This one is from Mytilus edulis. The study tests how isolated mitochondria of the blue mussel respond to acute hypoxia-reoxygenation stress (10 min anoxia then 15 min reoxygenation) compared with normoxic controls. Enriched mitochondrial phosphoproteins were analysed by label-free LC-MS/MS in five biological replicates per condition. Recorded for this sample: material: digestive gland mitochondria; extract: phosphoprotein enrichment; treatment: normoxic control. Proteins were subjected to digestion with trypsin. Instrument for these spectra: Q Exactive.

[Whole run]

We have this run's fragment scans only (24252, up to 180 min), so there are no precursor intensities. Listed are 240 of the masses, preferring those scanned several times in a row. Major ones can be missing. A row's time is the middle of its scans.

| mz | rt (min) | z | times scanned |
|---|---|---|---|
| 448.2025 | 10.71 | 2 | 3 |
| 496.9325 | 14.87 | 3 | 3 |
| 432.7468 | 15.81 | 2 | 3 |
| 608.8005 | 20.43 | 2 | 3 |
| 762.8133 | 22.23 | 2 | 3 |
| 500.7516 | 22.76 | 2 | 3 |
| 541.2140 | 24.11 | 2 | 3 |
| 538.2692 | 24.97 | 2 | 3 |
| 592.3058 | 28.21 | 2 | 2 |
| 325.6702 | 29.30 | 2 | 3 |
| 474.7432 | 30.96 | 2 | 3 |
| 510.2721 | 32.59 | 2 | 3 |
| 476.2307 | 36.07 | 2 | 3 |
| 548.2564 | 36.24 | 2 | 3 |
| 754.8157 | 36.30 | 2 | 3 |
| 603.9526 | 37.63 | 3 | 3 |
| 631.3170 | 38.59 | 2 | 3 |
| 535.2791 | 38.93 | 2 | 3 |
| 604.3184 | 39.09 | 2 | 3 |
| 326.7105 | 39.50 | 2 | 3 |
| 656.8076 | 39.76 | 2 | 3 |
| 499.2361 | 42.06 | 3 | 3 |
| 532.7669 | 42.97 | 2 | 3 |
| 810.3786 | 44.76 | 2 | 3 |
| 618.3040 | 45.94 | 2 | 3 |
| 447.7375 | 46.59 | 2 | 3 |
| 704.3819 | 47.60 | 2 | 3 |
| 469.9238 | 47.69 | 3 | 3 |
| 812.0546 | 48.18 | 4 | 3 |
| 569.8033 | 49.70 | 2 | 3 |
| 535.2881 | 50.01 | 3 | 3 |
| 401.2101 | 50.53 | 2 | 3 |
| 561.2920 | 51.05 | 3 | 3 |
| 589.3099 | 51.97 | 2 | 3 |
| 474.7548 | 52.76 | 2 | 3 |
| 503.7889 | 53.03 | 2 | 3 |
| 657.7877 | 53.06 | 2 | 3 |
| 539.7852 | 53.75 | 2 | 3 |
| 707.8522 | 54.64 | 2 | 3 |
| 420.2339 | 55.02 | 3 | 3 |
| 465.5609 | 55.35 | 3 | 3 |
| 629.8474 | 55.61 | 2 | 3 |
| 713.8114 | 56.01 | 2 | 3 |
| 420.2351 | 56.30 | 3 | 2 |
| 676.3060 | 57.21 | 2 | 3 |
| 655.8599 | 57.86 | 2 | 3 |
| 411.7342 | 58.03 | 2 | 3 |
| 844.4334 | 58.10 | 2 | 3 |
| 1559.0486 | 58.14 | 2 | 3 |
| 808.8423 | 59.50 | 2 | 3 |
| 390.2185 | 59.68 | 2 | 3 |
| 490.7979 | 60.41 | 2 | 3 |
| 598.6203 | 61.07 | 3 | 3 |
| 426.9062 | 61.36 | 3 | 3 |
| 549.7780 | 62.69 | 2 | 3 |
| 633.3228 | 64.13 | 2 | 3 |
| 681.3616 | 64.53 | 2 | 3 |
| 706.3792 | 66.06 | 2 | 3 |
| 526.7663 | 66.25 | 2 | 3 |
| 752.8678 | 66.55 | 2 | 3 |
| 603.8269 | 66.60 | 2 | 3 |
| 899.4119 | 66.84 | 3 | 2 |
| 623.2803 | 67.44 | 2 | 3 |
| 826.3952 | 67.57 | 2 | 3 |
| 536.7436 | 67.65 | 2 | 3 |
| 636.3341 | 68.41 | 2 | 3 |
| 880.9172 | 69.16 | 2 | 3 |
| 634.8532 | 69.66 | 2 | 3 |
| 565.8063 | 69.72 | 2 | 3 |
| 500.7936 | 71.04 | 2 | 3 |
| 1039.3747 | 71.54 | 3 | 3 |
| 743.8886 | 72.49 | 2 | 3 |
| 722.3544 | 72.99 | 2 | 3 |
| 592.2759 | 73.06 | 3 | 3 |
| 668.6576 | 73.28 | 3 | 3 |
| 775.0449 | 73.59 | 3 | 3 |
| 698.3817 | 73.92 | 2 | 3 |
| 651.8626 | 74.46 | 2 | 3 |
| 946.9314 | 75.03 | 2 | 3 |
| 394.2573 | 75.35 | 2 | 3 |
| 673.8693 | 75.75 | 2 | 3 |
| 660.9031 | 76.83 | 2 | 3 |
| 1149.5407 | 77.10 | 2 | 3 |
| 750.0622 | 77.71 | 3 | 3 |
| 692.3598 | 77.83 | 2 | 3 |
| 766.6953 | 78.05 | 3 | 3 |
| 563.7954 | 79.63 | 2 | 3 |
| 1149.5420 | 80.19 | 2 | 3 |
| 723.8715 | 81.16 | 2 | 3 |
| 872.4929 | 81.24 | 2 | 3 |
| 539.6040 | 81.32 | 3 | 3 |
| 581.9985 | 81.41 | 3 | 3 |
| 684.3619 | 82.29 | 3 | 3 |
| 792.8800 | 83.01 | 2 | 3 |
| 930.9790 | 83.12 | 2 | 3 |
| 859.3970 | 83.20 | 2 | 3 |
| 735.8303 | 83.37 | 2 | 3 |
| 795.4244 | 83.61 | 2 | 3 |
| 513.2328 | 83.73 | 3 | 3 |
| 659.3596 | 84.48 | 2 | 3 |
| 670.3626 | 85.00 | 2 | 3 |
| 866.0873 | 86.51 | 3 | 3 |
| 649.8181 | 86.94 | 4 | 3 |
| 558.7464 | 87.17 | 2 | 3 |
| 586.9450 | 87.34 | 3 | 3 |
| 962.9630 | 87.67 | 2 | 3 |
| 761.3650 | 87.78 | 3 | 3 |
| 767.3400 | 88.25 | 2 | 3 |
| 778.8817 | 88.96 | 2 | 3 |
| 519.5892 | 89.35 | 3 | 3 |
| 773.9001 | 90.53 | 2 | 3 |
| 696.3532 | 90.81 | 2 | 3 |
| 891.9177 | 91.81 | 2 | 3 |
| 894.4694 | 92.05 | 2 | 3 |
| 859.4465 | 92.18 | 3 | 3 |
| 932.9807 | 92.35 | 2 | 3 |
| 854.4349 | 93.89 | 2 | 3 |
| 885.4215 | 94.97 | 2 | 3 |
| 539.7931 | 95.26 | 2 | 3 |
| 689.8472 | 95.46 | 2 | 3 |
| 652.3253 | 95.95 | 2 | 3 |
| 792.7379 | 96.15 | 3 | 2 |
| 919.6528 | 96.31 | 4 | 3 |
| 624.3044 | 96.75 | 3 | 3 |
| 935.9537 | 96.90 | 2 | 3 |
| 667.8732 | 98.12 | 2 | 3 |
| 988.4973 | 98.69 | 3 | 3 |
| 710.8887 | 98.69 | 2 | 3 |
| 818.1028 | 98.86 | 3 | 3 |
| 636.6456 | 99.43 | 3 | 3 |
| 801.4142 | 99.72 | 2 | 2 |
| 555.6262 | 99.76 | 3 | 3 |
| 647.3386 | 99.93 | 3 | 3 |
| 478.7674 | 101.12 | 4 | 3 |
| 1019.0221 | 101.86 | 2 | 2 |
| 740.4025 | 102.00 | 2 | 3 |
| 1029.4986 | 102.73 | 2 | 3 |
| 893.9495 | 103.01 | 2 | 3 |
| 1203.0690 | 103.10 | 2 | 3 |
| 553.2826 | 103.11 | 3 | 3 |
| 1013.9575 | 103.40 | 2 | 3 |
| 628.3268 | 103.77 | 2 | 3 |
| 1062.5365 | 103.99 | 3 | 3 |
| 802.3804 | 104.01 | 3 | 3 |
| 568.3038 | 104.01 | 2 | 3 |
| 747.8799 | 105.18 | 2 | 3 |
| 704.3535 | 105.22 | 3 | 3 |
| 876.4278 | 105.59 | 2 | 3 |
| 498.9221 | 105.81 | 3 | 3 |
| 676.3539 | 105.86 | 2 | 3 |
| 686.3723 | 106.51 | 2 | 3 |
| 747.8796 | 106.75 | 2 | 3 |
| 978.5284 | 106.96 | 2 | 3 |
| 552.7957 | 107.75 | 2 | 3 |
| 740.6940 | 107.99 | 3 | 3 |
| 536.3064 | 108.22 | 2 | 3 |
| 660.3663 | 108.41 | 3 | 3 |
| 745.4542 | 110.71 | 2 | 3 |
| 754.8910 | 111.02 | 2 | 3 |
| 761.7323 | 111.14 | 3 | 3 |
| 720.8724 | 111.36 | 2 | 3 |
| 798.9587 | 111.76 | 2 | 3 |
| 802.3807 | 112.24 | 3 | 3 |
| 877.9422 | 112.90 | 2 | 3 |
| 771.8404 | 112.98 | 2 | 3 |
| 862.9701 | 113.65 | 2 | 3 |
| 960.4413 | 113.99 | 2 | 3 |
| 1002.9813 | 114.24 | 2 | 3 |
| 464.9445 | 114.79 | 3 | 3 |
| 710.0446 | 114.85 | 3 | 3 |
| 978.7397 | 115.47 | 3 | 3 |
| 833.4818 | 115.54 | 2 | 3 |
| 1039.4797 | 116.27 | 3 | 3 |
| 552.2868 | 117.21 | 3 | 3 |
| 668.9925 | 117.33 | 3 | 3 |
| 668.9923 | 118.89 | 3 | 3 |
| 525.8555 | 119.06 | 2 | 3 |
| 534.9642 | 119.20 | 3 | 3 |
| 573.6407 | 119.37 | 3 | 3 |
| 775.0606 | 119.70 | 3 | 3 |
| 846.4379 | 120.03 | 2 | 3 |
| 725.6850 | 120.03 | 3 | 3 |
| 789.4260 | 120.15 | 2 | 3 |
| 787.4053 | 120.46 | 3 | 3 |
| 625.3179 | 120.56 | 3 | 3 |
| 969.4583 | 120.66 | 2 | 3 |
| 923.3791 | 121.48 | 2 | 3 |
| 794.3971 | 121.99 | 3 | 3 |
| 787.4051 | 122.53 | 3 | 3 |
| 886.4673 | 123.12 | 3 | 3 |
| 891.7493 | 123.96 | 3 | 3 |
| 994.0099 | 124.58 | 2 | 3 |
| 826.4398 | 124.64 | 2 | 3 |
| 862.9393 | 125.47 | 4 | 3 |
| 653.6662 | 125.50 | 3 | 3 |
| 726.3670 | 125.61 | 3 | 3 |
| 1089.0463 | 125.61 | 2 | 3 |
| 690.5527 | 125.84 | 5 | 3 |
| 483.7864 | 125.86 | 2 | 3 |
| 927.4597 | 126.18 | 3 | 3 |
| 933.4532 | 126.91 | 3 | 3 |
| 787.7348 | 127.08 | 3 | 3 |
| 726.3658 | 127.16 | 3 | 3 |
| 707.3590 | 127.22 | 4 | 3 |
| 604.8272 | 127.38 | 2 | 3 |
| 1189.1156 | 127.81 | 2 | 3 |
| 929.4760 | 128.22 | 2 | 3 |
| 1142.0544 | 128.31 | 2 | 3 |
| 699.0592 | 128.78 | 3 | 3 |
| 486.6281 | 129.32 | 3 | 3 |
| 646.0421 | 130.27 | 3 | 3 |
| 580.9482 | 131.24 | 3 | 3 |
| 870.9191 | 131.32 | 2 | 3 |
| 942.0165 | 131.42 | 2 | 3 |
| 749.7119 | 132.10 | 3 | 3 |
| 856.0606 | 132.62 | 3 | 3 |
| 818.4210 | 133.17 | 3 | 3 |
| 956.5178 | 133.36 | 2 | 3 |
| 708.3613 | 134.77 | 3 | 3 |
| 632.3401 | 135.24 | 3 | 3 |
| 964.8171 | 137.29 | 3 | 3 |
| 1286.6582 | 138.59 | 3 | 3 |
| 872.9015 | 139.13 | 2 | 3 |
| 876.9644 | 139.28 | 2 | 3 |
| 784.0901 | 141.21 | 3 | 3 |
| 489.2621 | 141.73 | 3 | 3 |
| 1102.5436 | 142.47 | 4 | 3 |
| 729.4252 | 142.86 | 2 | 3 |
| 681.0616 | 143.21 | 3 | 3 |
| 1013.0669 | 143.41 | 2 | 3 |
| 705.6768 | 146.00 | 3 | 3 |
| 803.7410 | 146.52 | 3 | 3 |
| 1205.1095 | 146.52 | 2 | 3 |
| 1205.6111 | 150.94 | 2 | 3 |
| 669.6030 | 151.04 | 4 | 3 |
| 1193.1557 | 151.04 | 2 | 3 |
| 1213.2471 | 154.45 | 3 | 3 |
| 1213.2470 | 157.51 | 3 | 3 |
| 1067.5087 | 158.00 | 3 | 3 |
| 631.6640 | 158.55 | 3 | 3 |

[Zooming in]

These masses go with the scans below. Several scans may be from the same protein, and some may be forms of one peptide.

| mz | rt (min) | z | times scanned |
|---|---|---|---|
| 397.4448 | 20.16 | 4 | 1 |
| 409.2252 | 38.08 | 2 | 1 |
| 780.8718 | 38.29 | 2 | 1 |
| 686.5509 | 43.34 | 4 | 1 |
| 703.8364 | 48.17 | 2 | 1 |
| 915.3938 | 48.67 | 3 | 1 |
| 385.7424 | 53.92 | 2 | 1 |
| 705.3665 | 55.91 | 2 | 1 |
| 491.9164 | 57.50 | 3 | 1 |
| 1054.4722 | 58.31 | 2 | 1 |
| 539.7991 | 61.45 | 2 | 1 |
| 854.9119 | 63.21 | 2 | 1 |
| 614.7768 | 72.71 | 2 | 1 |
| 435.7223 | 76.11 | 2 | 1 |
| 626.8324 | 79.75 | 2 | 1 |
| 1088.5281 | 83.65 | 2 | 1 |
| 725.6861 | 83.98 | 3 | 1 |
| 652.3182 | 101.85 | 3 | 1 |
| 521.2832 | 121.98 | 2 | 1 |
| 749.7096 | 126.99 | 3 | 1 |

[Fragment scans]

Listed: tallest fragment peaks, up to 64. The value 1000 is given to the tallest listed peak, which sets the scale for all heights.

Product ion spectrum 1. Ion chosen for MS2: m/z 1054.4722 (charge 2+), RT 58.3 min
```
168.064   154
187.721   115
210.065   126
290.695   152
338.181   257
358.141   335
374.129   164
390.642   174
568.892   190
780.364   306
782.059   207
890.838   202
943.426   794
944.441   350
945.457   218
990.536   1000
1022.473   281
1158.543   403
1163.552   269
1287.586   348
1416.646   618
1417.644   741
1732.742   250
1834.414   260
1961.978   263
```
Suggested sequence: EVM(+15.99)SDLEESKYQNAEYR via the M+1 peak, 0.90
From: AMP deaminase 2 (MEDL_34808, A0A8S3SWV5)
Marked peaks:
338.181 → y2
780.364 → y6
943.426 → y7
1158.543 → y9
1287.586 → y10
1416.646 → y11
358.141 → b3-H2O
1417.644 → y11 isotope

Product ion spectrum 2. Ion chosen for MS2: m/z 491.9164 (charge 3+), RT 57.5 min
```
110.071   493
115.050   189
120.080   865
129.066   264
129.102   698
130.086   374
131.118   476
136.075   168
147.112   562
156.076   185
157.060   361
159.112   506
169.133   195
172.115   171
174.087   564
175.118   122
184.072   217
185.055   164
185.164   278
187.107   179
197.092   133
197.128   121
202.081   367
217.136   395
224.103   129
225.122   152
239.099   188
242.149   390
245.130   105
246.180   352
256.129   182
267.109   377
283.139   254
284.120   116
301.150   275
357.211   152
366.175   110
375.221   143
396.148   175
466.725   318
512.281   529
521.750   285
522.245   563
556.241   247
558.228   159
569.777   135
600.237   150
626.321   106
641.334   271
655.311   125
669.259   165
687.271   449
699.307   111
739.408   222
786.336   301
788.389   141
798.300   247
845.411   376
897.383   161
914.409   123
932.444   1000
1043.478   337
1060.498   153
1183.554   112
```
Suggested sequence: NSVLQSGFEHEVK, 0.99
From: AMP deaminase 2 (MEDL_34808, A0A8S3SWV5)
Marked peaks:
147.112 → y1
246.180 → y2
375.221 → y3
512.281 → y4
788.389 → y6
845.411 → y7
932.444 → y8
466.725 → y8(2+)
1060.498 → y9
202.081 → b2
301.150 → b3
129.102 → y1-H2O
130.086 → y1-NH3
357.211 → y3-H2O
1043.478 → y9-NH3
521.750 → y9-H2O(2+)
522.245 → y9-NH3(2+)
184.072 → b2-H2O
185.055 → b2-NH3
283.139 → b3-H2O
284.120 → b3-NH3
655.311 → b12-H2O(2+)
174.087 → a2
159.112 → int SV-CO
187.107 → int SV
242.149 → int LQ
267.109 → int EH
366.175 → int HEV
396.148 → int EHE
110.071 → imm. H
120.080 → imm. F

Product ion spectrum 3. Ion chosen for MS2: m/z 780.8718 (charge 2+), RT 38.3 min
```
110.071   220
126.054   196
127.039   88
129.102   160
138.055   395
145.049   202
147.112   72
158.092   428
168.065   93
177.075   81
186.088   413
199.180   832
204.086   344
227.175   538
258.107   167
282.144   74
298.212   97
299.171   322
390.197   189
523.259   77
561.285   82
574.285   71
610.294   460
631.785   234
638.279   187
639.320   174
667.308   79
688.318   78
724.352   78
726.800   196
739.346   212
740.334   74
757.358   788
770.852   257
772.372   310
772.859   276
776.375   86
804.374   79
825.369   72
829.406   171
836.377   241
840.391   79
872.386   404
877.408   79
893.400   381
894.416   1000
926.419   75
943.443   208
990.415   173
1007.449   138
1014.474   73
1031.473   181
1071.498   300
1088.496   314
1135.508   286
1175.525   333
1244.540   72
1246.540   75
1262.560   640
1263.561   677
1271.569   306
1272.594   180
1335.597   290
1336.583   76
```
Suggested sequence: NALSSGHHFSGSFGR, 0.99
From: Apextrin C-terminal domain-containing protein (MEDL_66263, A0A8S3VEZ4)
Marked peaks:
523.259 → y5
610.294 → y6
757.358 → y7
894.416 → y8
1031.473 → y9
1088.496 → y10
1175.525 → y11
1262.560 → y12
631.785 → y12(2+)
688.318 → y13(2+)
186.088 → b2
299.171 → b3
667.308 → b7
804.374 → b8
739.346 → y7-H2O
740.334 → y7-NH3
1244.540 → y12-H2O
282.144 → b3-NH3
158.092 → a2
639.320 → a7
776.375 → a8
110.071 → imm. H
1263.561 → y12 isotope
Another precursor seems to contribute: IIAEGANGPTTM(+15.99)GADK, charge 2, m/z 781.38; its peaks: y1 147.112, b2 227.175, b3 298.212, y4 390.197, y6 638.279, y8 836.377, y9 893.400

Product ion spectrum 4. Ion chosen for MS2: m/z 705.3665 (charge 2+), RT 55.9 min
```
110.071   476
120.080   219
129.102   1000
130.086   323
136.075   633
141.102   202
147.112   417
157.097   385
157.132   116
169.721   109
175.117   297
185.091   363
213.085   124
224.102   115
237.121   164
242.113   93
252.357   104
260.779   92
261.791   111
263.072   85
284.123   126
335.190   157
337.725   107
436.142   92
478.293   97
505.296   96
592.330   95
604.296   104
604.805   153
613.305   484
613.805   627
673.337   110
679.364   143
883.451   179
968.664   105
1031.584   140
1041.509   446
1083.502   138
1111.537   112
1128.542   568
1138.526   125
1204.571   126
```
Suggested sequence: LAPSGTGFSSAVSTK, 0.99
From: non-specific serine/threonine protein kinase (MEDL_7179, A0A8S3Q8T6)
Marked peaks:
147.112 → y1
335.190 → y3
505.296 → y5
592.330 → y6
679.364 → y7
883.451 → y9
1041.509 → y11
1128.542 → y12
613.305 → y13(2+)
129.102 → y1-H2O
130.086 → y1-NH3
1111.537 → y12-NH3
604.296 → y13-H2O(2+)
604.805 → y13-NH3(2+)
157.132 → a2
224.102 → int PSG-H2O
242.113 → int PSG
120.080 → imm. F
613.805 → y13(2+) isotope

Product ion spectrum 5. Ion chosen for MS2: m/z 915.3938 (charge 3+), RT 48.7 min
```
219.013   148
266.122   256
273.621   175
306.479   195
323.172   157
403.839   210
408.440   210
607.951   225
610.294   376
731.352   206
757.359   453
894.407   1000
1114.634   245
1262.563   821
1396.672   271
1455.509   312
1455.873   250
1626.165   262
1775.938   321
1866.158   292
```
Suggested sequence: HQDNEDSDNKN(+0.98)ALSSGHHFSGSFGR, 0.20; else HQDN(+0.98)EDSDNKNALSSGHHFSGSFGR, 0.20; else HQDNEDSDN(+0.98)KNALSSGHHFSGSFGR, 0.15
From: Apextrin C-terminal domain-containing protein (MEDL_66263, A0A8S3VEZ4), if the peptide is right
Marked peaks for the leading candidate:
610.294 → y6
757.359 → y7
894.407 → y8
1262.563 → y12
266.122 → b2

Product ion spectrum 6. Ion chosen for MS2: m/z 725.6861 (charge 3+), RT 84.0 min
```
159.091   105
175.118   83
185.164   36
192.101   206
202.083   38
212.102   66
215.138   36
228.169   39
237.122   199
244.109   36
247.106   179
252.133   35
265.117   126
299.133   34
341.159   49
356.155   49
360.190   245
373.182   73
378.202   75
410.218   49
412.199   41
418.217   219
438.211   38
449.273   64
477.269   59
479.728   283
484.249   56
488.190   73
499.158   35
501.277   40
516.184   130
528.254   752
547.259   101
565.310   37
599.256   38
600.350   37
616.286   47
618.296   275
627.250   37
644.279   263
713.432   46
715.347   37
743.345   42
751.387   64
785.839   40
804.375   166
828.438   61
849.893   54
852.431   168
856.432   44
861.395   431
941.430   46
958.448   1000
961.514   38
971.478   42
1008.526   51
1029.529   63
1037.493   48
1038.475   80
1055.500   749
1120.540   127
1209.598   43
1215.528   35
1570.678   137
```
Suggested sequence: YTLVKPNSGC(+57.02)PPGWAEGWR, 0.99
From: Apextrin C-terminal domain-containing protein (MEDL_66263, A0A8S3VEZ4)
Marked peaks:
175.118 → y1
418.217 → y3
547.259 → y4
618.296 → y5
804.375 → y6
861.395 → y7
958.448 → y8
479.728 → y8(2+)
1055.500 → y9
528.254 → y9(2+)
1215.528 → y10
1570.678 → y14
785.839 → y14(2+)
849.893 → y15(2+)
265.117 → b2
378.202 → b3
477.269 → b4
1120.540 → b10
941.430 → y8-NH3
1037.493 → y9-H2O
1038.475 → y9-NH3
247.106 → b2-H2O
360.190 → b3-H2O
237.122 → a2
449.273 → a4
202.083 → int NS
212.102 → int PN
215.138 → int TL
228.169 → int VK
252.133 → int PPG
299.133 → int PNS
341.159 → int PGW
356.155 → int PNSG
412.199 → int PGWA
438.211 → int PPGW
516.184 → int PNSGC(+57.02)
159.091 → imm. W

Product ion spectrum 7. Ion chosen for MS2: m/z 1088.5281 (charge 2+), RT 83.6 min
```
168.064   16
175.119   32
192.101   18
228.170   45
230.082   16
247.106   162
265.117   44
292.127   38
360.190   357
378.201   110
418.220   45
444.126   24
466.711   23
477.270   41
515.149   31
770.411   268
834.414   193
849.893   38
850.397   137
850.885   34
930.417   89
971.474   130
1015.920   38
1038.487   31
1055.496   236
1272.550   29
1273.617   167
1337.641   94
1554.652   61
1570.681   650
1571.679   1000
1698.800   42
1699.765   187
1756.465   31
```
Suggested sequence: YTLVKPNSGC(+57.02)PPGWAEGWR via the M+1 peak, 0.90
From: Apextrin C-terminal domain-containing protein (MEDL_66263, A0A8S3VEZ4)
Marked peaks:
175.119 → y1
418.220 → y3
1055.496 → y9
1272.550 → y11
1570.681 → y14
1698.800 → y15
849.893 → y15(2+)
265.117 → b2
378.201 → b3
477.270 → b4
1038.487 → y9-NH3
247.106 → b2-H2O
360.190 → b3-H2O
228.170 → int VK
850.397 → y15(2+) isotope
1571.679 → y14 isotope

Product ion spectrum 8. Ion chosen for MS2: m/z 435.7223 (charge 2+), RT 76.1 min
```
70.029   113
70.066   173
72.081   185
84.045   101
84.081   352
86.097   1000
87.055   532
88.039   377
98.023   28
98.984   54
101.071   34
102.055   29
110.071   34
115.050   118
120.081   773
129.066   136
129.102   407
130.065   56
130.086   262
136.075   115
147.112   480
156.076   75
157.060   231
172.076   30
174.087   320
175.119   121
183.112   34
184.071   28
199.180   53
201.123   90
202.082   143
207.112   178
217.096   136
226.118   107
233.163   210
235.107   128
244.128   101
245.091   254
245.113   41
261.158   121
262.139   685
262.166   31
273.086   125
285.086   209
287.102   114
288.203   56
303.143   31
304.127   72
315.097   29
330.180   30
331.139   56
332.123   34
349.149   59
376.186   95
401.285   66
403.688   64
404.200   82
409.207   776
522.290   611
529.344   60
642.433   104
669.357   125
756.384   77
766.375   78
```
Suggested sequence: NSFLFDK, 0.99
From: Flavin reductase like domain-containing protein (MEDL_34608, A0A8S3SWM5)
Marked peaks:
147.112 → y1
262.139 → y2
409.207 → y3
522.290 → y4
669.357 → y5
756.384 → y6
202.082 → b2
349.149 → b3
129.102 → y1-H2O
130.086 → y1-NH3
244.128 → y2-H2O
245.113 → y2-NH3
184.071 → b2-H2O
331.139 → b3-H2O
332.123 → b3-NH3
87.055 → a1
174.087 → a2
207.112 → int SF-CO
217.096 → int SF-H2O
233.163 → int FL-CO
235.107 → int SF
261.158 → int FL
376.186 → int LFD
84.081 → imm. K-NH3
86.097 → imm. L/I
88.039 → imm. D
120.081 → imm. F

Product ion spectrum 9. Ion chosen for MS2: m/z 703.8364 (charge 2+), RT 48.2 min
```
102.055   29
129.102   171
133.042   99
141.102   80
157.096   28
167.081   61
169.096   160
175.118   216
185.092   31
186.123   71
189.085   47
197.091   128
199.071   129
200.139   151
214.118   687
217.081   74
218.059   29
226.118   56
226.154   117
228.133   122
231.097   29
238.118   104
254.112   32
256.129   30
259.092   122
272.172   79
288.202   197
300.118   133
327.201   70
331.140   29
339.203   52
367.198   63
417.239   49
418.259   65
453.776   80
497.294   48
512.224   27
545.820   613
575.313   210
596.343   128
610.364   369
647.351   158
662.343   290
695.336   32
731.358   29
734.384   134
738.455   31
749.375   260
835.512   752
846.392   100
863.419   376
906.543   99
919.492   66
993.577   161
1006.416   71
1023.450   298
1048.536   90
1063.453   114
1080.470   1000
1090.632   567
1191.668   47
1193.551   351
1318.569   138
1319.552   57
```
Suggested sequence: VNLGC(+57.02)NSSGTELR, 0.99
From: SYT1 (MEDL_60856, A0A8S3UUU2)
Marked peaks:
175.118 → y1
288.202 → y2
417.239 → y3
575.313 → y5
662.343 → y6
749.375 → y7
863.419 → y8
1023.450 → y9
512.224 → y9(2+)
1080.470 → y10
1193.551 → y11
214.118 → b2
327.201 → b3
731.358 → y7-H2O
846.392 → y8-NH3
1006.416 → y9-NH3
197.091 → b2-NH3
367.198 → b4-NH3
186.123 → a2
200.139 → int NL-CO
218.059 → int GC(+57.02)
228.133 → int NL
231.097 → int TE
331.140 → int LGC(+57.02)
102.055 → imm. E
133.042 → imm. C(cam)
Another precursor seems to contribute: DTTPSAPKPQIPR, charge 2, m/z 704.38; its peaks: b2 217.081, y2 272.172, y5 610.364, y6 738.455, y7 835.512, y8 906.543, y9 993.577, y10 1090.632

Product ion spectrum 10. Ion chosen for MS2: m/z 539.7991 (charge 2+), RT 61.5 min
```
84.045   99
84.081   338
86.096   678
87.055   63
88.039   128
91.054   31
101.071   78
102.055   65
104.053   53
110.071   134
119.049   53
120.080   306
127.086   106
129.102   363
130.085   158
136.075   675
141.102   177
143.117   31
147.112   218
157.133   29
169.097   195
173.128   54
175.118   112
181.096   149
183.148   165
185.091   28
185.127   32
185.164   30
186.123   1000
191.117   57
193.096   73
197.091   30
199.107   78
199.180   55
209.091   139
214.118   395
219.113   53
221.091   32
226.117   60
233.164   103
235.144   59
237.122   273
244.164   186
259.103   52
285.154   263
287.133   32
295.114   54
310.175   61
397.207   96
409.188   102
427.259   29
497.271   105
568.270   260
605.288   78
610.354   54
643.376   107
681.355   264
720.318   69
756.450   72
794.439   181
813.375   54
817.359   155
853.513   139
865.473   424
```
Suggested sequence: NVALLGNSYK, 0.99
From: SYT1 (MEDL_60856, A0A8S3UUU2)
Marked peaks:
147.112 → y1
310.175 → y2
397.207 → y3
568.270 → y5
681.355 → y6
794.439 → y7
865.473 → y8
214.118 → b2
285.154 → b3
129.102 → y1-H2O
130.085 → y1-NH3
197.091 → b2-NH3
87.055 → a1
186.123 → a2
157.133 → int AL-CO
185.127 → int AL
259.103 → int GNS
84.081 → imm. K-NH3
86.096 → imm. L/I
136.075 → imm. Y

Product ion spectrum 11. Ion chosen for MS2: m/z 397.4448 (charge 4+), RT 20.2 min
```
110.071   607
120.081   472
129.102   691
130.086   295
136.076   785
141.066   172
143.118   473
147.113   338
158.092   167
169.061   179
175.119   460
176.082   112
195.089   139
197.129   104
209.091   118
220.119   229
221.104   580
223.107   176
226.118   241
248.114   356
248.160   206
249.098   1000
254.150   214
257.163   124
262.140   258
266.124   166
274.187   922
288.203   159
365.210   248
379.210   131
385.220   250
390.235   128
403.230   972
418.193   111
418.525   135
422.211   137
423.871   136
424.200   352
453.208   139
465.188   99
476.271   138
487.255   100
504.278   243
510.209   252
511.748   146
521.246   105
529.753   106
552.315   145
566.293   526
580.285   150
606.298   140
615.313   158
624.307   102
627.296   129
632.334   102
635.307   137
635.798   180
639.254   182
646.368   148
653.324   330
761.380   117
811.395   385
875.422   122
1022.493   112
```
Suggested sequence: EGIQHFNEQNKDK, 0.99
From: Flavin reductase like domain-containing protein (MEDL_34608, A0A8S3SWM5)
Marked peaks:
147.113 → y1
262.140 → y2
390.235 → y3
504.278 → y4
632.334 → y5
761.380 → y6
875.422 → y7
1022.493 → y8
511.748 → y8(2+)
580.285 → y9(2+)
129.102 → y1-H2O
130.086 → y1-NH3
487.255 → y4-NH3
615.313 → y5-NH3
635.307 → y10-H2O(2+)
635.798 → y10-NH3(2+)
169.061 → b2-H2O
379.210 → int IQH
110.071 → imm. H
120.081 → imm. F

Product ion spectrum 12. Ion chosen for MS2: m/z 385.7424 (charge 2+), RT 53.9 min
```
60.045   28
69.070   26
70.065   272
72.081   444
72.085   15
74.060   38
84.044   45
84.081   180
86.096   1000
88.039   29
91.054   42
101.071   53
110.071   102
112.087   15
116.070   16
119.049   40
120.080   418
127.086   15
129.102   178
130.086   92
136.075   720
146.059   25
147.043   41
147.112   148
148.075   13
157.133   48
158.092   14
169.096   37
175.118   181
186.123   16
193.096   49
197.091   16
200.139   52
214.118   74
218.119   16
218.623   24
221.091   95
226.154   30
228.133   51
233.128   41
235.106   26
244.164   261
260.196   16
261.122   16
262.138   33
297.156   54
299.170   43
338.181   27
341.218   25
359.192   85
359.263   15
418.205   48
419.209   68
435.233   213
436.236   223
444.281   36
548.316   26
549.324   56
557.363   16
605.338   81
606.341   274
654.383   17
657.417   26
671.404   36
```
Suggested sequence: VNISIPK, 0.95
From: Sulfite oxidase (MEDL_32307, A0A8S3SE39)
Marked peaks:
147.112 → y1
244.164 → y2
444.281 → y4
557.363 → y5
671.404 → y6
214.118 → b2
129.102 → y1-H2O
130.086 → y1-NH3
226.154 → y2-H2O
654.383 → y6-NH3
197.091 → b2-NH3
186.123 → a2
60.045 → imm. S
70.065 → imm. P
72.081 → imm. V
84.081 → imm. K-NH3
86.096 → imm. L/I

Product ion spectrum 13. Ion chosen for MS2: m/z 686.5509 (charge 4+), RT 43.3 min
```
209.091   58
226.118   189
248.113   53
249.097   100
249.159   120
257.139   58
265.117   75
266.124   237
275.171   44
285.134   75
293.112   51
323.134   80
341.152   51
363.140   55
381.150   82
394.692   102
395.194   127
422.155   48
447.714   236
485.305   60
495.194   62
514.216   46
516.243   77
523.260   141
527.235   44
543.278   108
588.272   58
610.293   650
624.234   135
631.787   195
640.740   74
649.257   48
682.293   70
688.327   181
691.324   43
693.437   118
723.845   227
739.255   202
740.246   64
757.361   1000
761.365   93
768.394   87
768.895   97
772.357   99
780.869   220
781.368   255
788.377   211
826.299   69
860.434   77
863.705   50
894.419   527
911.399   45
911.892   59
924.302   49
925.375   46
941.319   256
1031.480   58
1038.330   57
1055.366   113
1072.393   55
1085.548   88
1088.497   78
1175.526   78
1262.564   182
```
Against scan 3, the neutral mass is about 1182.45 Da heavier. Recurring here: that scan's y7, y8, y9, y10, y11, y12, y12(2+) and y13(2+).
Suggested sequence: HQDNEDSDNKNALSSGHHFSGSFGR, 0.99
From: Apextrin C-terminal domain-containing protein (MEDL_66263, A0A8S3VEZ4)
Marked peaks:
523.260 → y5
610.293 → y6
757.361 → y7
894.419 → y8
447.714 → y8(2+)
1031.480 → y9
516.243 → y9(2+)
1088.497 → y10
1175.526 → y11
588.272 → y11(2+)
1262.564 → y12
631.787 → y12(2+)
688.327 → y13(2+)
723.845 → y14(2+)
780.869 → y15(2+)
266.124 → b2
381.150 → b3
495.194 → b4
624.234 → b5
739.255 → b6
826.299 → b7
941.319 → b8
1055.366 → b9
649.257 → b11(2+)
925.375 → b17(2+)
772.357 → y15-NH3(2+)
248.113 → b2-H2O
249.097 → b2-NH3
363.140 → b3-H2O
924.302 → b8-NH3
1038.330 → b9-NH3
640.740 → b11-NH3(2+)
682.293 → precursor-NH3(4+)
257.139 → int HF-CO
285.134 → int HF
781.368 → y15(2+) isotope

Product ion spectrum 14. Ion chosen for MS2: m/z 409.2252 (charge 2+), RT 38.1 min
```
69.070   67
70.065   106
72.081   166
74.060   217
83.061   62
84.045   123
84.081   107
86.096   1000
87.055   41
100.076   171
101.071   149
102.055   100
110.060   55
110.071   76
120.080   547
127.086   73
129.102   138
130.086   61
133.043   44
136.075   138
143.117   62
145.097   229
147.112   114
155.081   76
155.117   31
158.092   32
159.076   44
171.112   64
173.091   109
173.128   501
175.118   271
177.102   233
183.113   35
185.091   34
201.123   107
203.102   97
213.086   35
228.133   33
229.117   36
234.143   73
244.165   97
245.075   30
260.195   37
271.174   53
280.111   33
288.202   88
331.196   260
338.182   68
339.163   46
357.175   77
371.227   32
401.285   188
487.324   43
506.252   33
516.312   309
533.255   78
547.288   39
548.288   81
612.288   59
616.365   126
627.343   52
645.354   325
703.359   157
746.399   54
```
Suggested sequence: ATEDIIR, 0.99
From: PRCP (MEDL_65794, A0A8S3VDQ9)
Marked peaks:
175.118 → y1
288.202 → y2
401.285 → y3
516.312 → y4
645.354 → y5
746.399 → y6
173.091 → b2
158.092 → y1-NH3
271.174 → y2-NH3
627.343 → y5-H2O
155.081 → b2-H2O
145.097 → a2
74.060 → imm. T
84.045 → imm. E-H2O
86.096 → imm. L/I
102.055 → imm. E

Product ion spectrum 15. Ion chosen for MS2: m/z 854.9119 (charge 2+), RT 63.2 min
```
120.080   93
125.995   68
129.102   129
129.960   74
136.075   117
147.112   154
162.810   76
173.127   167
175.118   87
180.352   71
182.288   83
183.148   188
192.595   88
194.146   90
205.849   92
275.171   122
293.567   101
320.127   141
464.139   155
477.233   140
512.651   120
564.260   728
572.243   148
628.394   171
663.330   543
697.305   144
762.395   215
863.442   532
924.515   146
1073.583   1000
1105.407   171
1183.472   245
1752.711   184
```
Suggested sequence: ATM(+15.99)SNDPITVVSSDGAK, 0.90
From: protein-tyrosine-phosphatase (MEDL_32386, A0A8S3SAQ4)
Marked peaks:
147.112 → y1
275.171 → y3
477.233 → y5
564.260 → y6
663.330 → y7
762.395 → y8
863.442 → y9
1073.583 → y11
320.127 → b3
129.102 → y1-H2O

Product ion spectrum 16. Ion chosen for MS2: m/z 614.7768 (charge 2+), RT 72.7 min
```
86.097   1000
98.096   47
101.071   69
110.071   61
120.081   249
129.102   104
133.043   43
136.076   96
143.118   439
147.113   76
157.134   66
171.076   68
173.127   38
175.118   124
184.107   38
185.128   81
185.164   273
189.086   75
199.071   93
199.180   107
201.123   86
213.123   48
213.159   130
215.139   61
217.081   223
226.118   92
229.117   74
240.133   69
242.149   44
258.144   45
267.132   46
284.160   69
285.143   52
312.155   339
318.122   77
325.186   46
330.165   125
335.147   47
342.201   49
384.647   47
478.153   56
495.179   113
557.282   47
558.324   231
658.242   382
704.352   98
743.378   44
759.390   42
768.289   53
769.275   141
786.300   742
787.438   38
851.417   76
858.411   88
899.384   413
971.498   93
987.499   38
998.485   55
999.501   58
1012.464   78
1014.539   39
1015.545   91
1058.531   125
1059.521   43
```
Suggested sequence: N(+0.98)TLIQYC(+57.02)C(+57.02)R, 0.98
From: Apextrin C-terminal domain-containing protein (MEDL_66263, A0A8S3VEZ4)
Marked peaks:
175.118 → y1
335.147 → y2
495.179 → y3
658.242 → y4
786.300 → y5
899.384 → y6
1012.464 → y7
217.081 → b2
330.165 → b3
318.122 → y2-NH3
478.153 → y3-NH3
769.275 → y5-NH3
199.071 → b2-H2O
312.155 → b3-H2O
189.086 → a2
215.139 → int TL
242.149 → int IQ
86.097 → imm. L/I
101.071 → imm. Q
133.043 → imm. C(cam)
136.076 → imm. Y

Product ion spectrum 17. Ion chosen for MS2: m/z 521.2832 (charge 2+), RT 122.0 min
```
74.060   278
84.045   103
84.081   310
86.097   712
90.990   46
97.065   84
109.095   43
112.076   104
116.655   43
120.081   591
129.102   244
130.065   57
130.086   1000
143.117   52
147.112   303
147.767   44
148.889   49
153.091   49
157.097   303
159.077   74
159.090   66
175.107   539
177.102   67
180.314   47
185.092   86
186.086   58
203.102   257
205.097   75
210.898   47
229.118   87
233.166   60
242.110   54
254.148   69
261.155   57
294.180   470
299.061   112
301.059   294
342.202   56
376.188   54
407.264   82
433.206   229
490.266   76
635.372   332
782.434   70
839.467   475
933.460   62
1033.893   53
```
Suggested sequence: TTGFLDIFK, 0.99
From: protein-tyrosine-phosphatase (MEDL_32386, A0A8S3SAQ4)
Marked peaks:
147.112 → y1
294.180 → y2
407.264 → y3
635.372 → y5
782.434 → y6
839.467 → y7
203.102 → b2
129.102 → y1-H2O
130.086 → y1-NH3
185.092 → b2-H2O
242.110 → b3-H2O
74.060 → a1
175.107 → a2
159.077 → int TG
177.102 → int GF-CO
205.097 → int GF
229.118 → int LD
342.202 → int LDI
376.188 → int FLD
433.206 → int GFLD
84.081 → imm. K-NH3
86.097 → imm. L/I
120.081 → imm. F

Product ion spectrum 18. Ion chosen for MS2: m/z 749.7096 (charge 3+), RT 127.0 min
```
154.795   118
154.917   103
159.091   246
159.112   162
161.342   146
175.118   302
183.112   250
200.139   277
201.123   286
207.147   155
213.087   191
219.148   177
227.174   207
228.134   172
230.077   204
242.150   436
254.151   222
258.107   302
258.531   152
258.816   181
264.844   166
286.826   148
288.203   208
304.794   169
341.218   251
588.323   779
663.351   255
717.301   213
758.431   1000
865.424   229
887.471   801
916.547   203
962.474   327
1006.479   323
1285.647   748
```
Suggested sequence: AADLSYNVQPDSVEGIWNLR, 0.90
From: Sulfite oxidase (MEDL_32307, A0A8S3SE39)
Marked peaks:
175.118 → y1
288.203 → y2
588.323 → y4
758.431 → y6
887.471 → y7
1285.647 → y11
258.107 → b3
183.112 → int LS-H2O
200.139 → int VQ-CO
201.123 → int LS
213.087 → int PD
228.134 → int VQ
159.091 → imm. W

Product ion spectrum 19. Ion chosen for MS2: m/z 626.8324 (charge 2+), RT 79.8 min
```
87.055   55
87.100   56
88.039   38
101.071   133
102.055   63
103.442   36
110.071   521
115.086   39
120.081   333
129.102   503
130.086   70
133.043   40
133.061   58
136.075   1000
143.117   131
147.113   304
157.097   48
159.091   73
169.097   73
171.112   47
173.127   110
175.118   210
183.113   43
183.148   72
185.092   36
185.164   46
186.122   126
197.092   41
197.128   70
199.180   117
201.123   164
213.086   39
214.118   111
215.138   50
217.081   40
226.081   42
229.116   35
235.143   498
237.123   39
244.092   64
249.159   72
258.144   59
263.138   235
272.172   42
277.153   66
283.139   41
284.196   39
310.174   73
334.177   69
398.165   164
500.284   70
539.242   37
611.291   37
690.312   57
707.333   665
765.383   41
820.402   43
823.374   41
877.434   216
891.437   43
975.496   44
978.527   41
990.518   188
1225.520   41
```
Suggested sequence: VYLGLPANDYK, 0.99
From: non-specific serine/threonine protein kinase (MEDL_7179, A0A8S3Q8T6)
Marked peaks:
147.113 → y1
310.174 → y2
539.242 → y4
707.333 → y6
877.434 → y8
990.518 → y9
263.138 → b2
129.102 → y1-H2O
130.086 → y1-NH3
690.312 → y6-NH3
235.143 → a2
143.117 → int LG-CO
169.097 → int PA
171.112 → int LG
249.159 → int YL-CO
277.153 → int YL
283.139 → int PAN
284.196 → int LGL
334.177 → int YLG
398.165 → int PAND
87.055 → imm. N
88.039 → imm. D
136.075 → imm. Y

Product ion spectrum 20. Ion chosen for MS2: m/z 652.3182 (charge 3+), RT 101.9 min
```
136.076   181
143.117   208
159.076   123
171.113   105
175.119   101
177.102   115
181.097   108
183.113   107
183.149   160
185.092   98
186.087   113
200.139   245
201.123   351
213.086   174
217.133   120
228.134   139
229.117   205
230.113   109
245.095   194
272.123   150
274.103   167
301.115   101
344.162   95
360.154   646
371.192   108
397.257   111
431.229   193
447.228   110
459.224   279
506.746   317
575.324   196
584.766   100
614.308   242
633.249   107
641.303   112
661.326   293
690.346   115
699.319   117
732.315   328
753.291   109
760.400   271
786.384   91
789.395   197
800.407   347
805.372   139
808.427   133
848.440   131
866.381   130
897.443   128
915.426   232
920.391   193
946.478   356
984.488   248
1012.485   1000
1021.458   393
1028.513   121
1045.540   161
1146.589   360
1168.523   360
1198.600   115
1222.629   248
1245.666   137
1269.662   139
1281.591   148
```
Suggested sequence: TGDPFDVPIPDSVGC(+57.02)HLK via the M+1 peak, 0.99
From: AMP deaminase 2 (MEDL_34808, A0A8S3SWV5)
Marked peaks:
397.257 → y3
614.308 → y5
800.407 → y7
915.426 → y8
1012.485 → y9
506.746 → y9(2+)
1222.629 → y11
159.076 → b2
274.103 → b3
633.249 → b6
732.315 → b7
360.154 → int DPF
459.224 → int PFDV

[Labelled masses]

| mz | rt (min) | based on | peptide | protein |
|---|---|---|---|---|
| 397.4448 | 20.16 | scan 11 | EGIQHFNEQNKDK | Flavin reductase like domain-containing protein (A0A8S3SWM5) |
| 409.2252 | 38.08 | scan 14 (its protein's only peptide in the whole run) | ATEDIIR | PRCP (A0A8S3VDQ9) (rests on one peptide) |
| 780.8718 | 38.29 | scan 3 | NALSSGHHFSGSFGR | Apextrin C-terminal domain-containing protein (A0A8S3VEZ4) |
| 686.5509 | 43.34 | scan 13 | HQDNEDSDNKNALSSGHHFSGSFGR | Apextrin C-terminal domain-containing protein (A0A8S3VEZ4) |
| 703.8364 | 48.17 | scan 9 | VNLGC(+57.02)NSSGTELR | SYT1 (A0A8S3UUU2) |
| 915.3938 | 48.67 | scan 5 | HQDNEDSDNKN(+0.98)ALSSGHHFSGSFGR (only a guess) | Apextrin C-terminal domain-containing protein (A0A8S3VEZ4), if the peptide is right |
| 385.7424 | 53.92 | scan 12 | VNISIPK | Sulfite oxidase (A0A8S3SE39) |
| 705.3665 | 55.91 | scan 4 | LAPSGTGFSSAVSTK | non-specific serine/threonine protein kinase (A0A8S3Q8T6) |
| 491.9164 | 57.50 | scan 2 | NSVLQSGFEHEVK | AMP deaminase 2 (A0A8S3SWV5) |
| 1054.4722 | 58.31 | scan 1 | EVM(+15.99)SDLEESKYQNAEYR via the M+1 peak | AMP deaminase 2 (A0A8S3SWV5) |
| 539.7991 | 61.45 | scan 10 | NVALLGNSYK | SYT1 (A0A8S3UUU2) |
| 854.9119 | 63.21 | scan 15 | ATM(+15.99)SNDPITVVSSDGAK | protein-tyrosine-phosphatase (A0A8S3SAQ4) |
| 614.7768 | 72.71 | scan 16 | N(+0.98)TLIQYC(+57.02)C(+57.02)R | Apextrin C-terminal domain-containing protein (A0A8S3VEZ4) |
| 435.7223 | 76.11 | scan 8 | NSFLFDK | Flavin reductase like domain-containing protein (A0A8S3SWM5) |
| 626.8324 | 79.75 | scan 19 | VYLGLPANDYK | non-specific serine/threonine protein kinase (A0A8S3Q8T6) |
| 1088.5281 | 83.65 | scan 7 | YTLVKPNSGC(+57.02)PPGWAEGWR via the M+1 peak | Apextrin C-terminal domain-containing protein (A0A8S3VEZ4) |
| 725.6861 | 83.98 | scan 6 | YTLVKPNSGC(+57.02)PPGWAEGWR | Apextrin C-terminal domain-containing protein (A0A8S3VEZ4) |
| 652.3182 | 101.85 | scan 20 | TGDPFDVPIPDSVGC(+57.02)HLK via the M+1 peak | AMP deaminase 2 (A0A8S3SWV5) |
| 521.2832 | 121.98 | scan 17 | TTGFLDIFK | protein-tyrosine-phosphatase (A0A8S3SAQ4) |
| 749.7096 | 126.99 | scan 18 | AADLSYNVQPDSVEGIWNLR | Sulfite oxidase (A0A8S3SE39) |

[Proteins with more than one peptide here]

- Scans 1, 2 and 20: 3 peptides of AMP deaminase 2 (MEDL_34808, A0A8S3SWV5). These scans cover residues 277-294, 496-512 and 772-784 of its 846 residues.
- Scans 3, 6, 7, 13 and 16: 4 peptides of Apextrin C-terminal domain-containing protein (MEDL_66263, A0A8S3VEZ4). These scans cover residues 25-68 and 142-150 of its 223 residues. Scan 5 may belong here too.
- Scans 4 and 19: 2 peptides of non-specific serine/threonine protein kinase (MEDL_7179, A0A8S3Q8T6). These scans cover residues 264-274 and 405-419 of its 533 residues.
- Scans 8 and 11: 2 peptides of Flavin reductase like domain-containing protein (MEDL_34608, A0A8S3SWM5). These scans cover residues 324-336 and 372-378 of its 409 residues.
- Scans 9 and 10: 2 peptides of SYT1 (MEDL_60856, A0A8S3UUU2). These scans cover residues 55-64 and 354-366 of its 392 residues.
- Scans 12 and 18: 2 peptides of Sulfite oxidase (MEDL_32307, A0A8S3SE39). These scans cover residues 555-574 and 584-590 of its 591 residues.
- Scans 15 and 17: 2 peptides of protein-tyrosine-phosphatase (MEDL_32386, A0A8S3SAQ4). These scans cover residues 1005-1013 and 1270-1286 of its 1338 residues.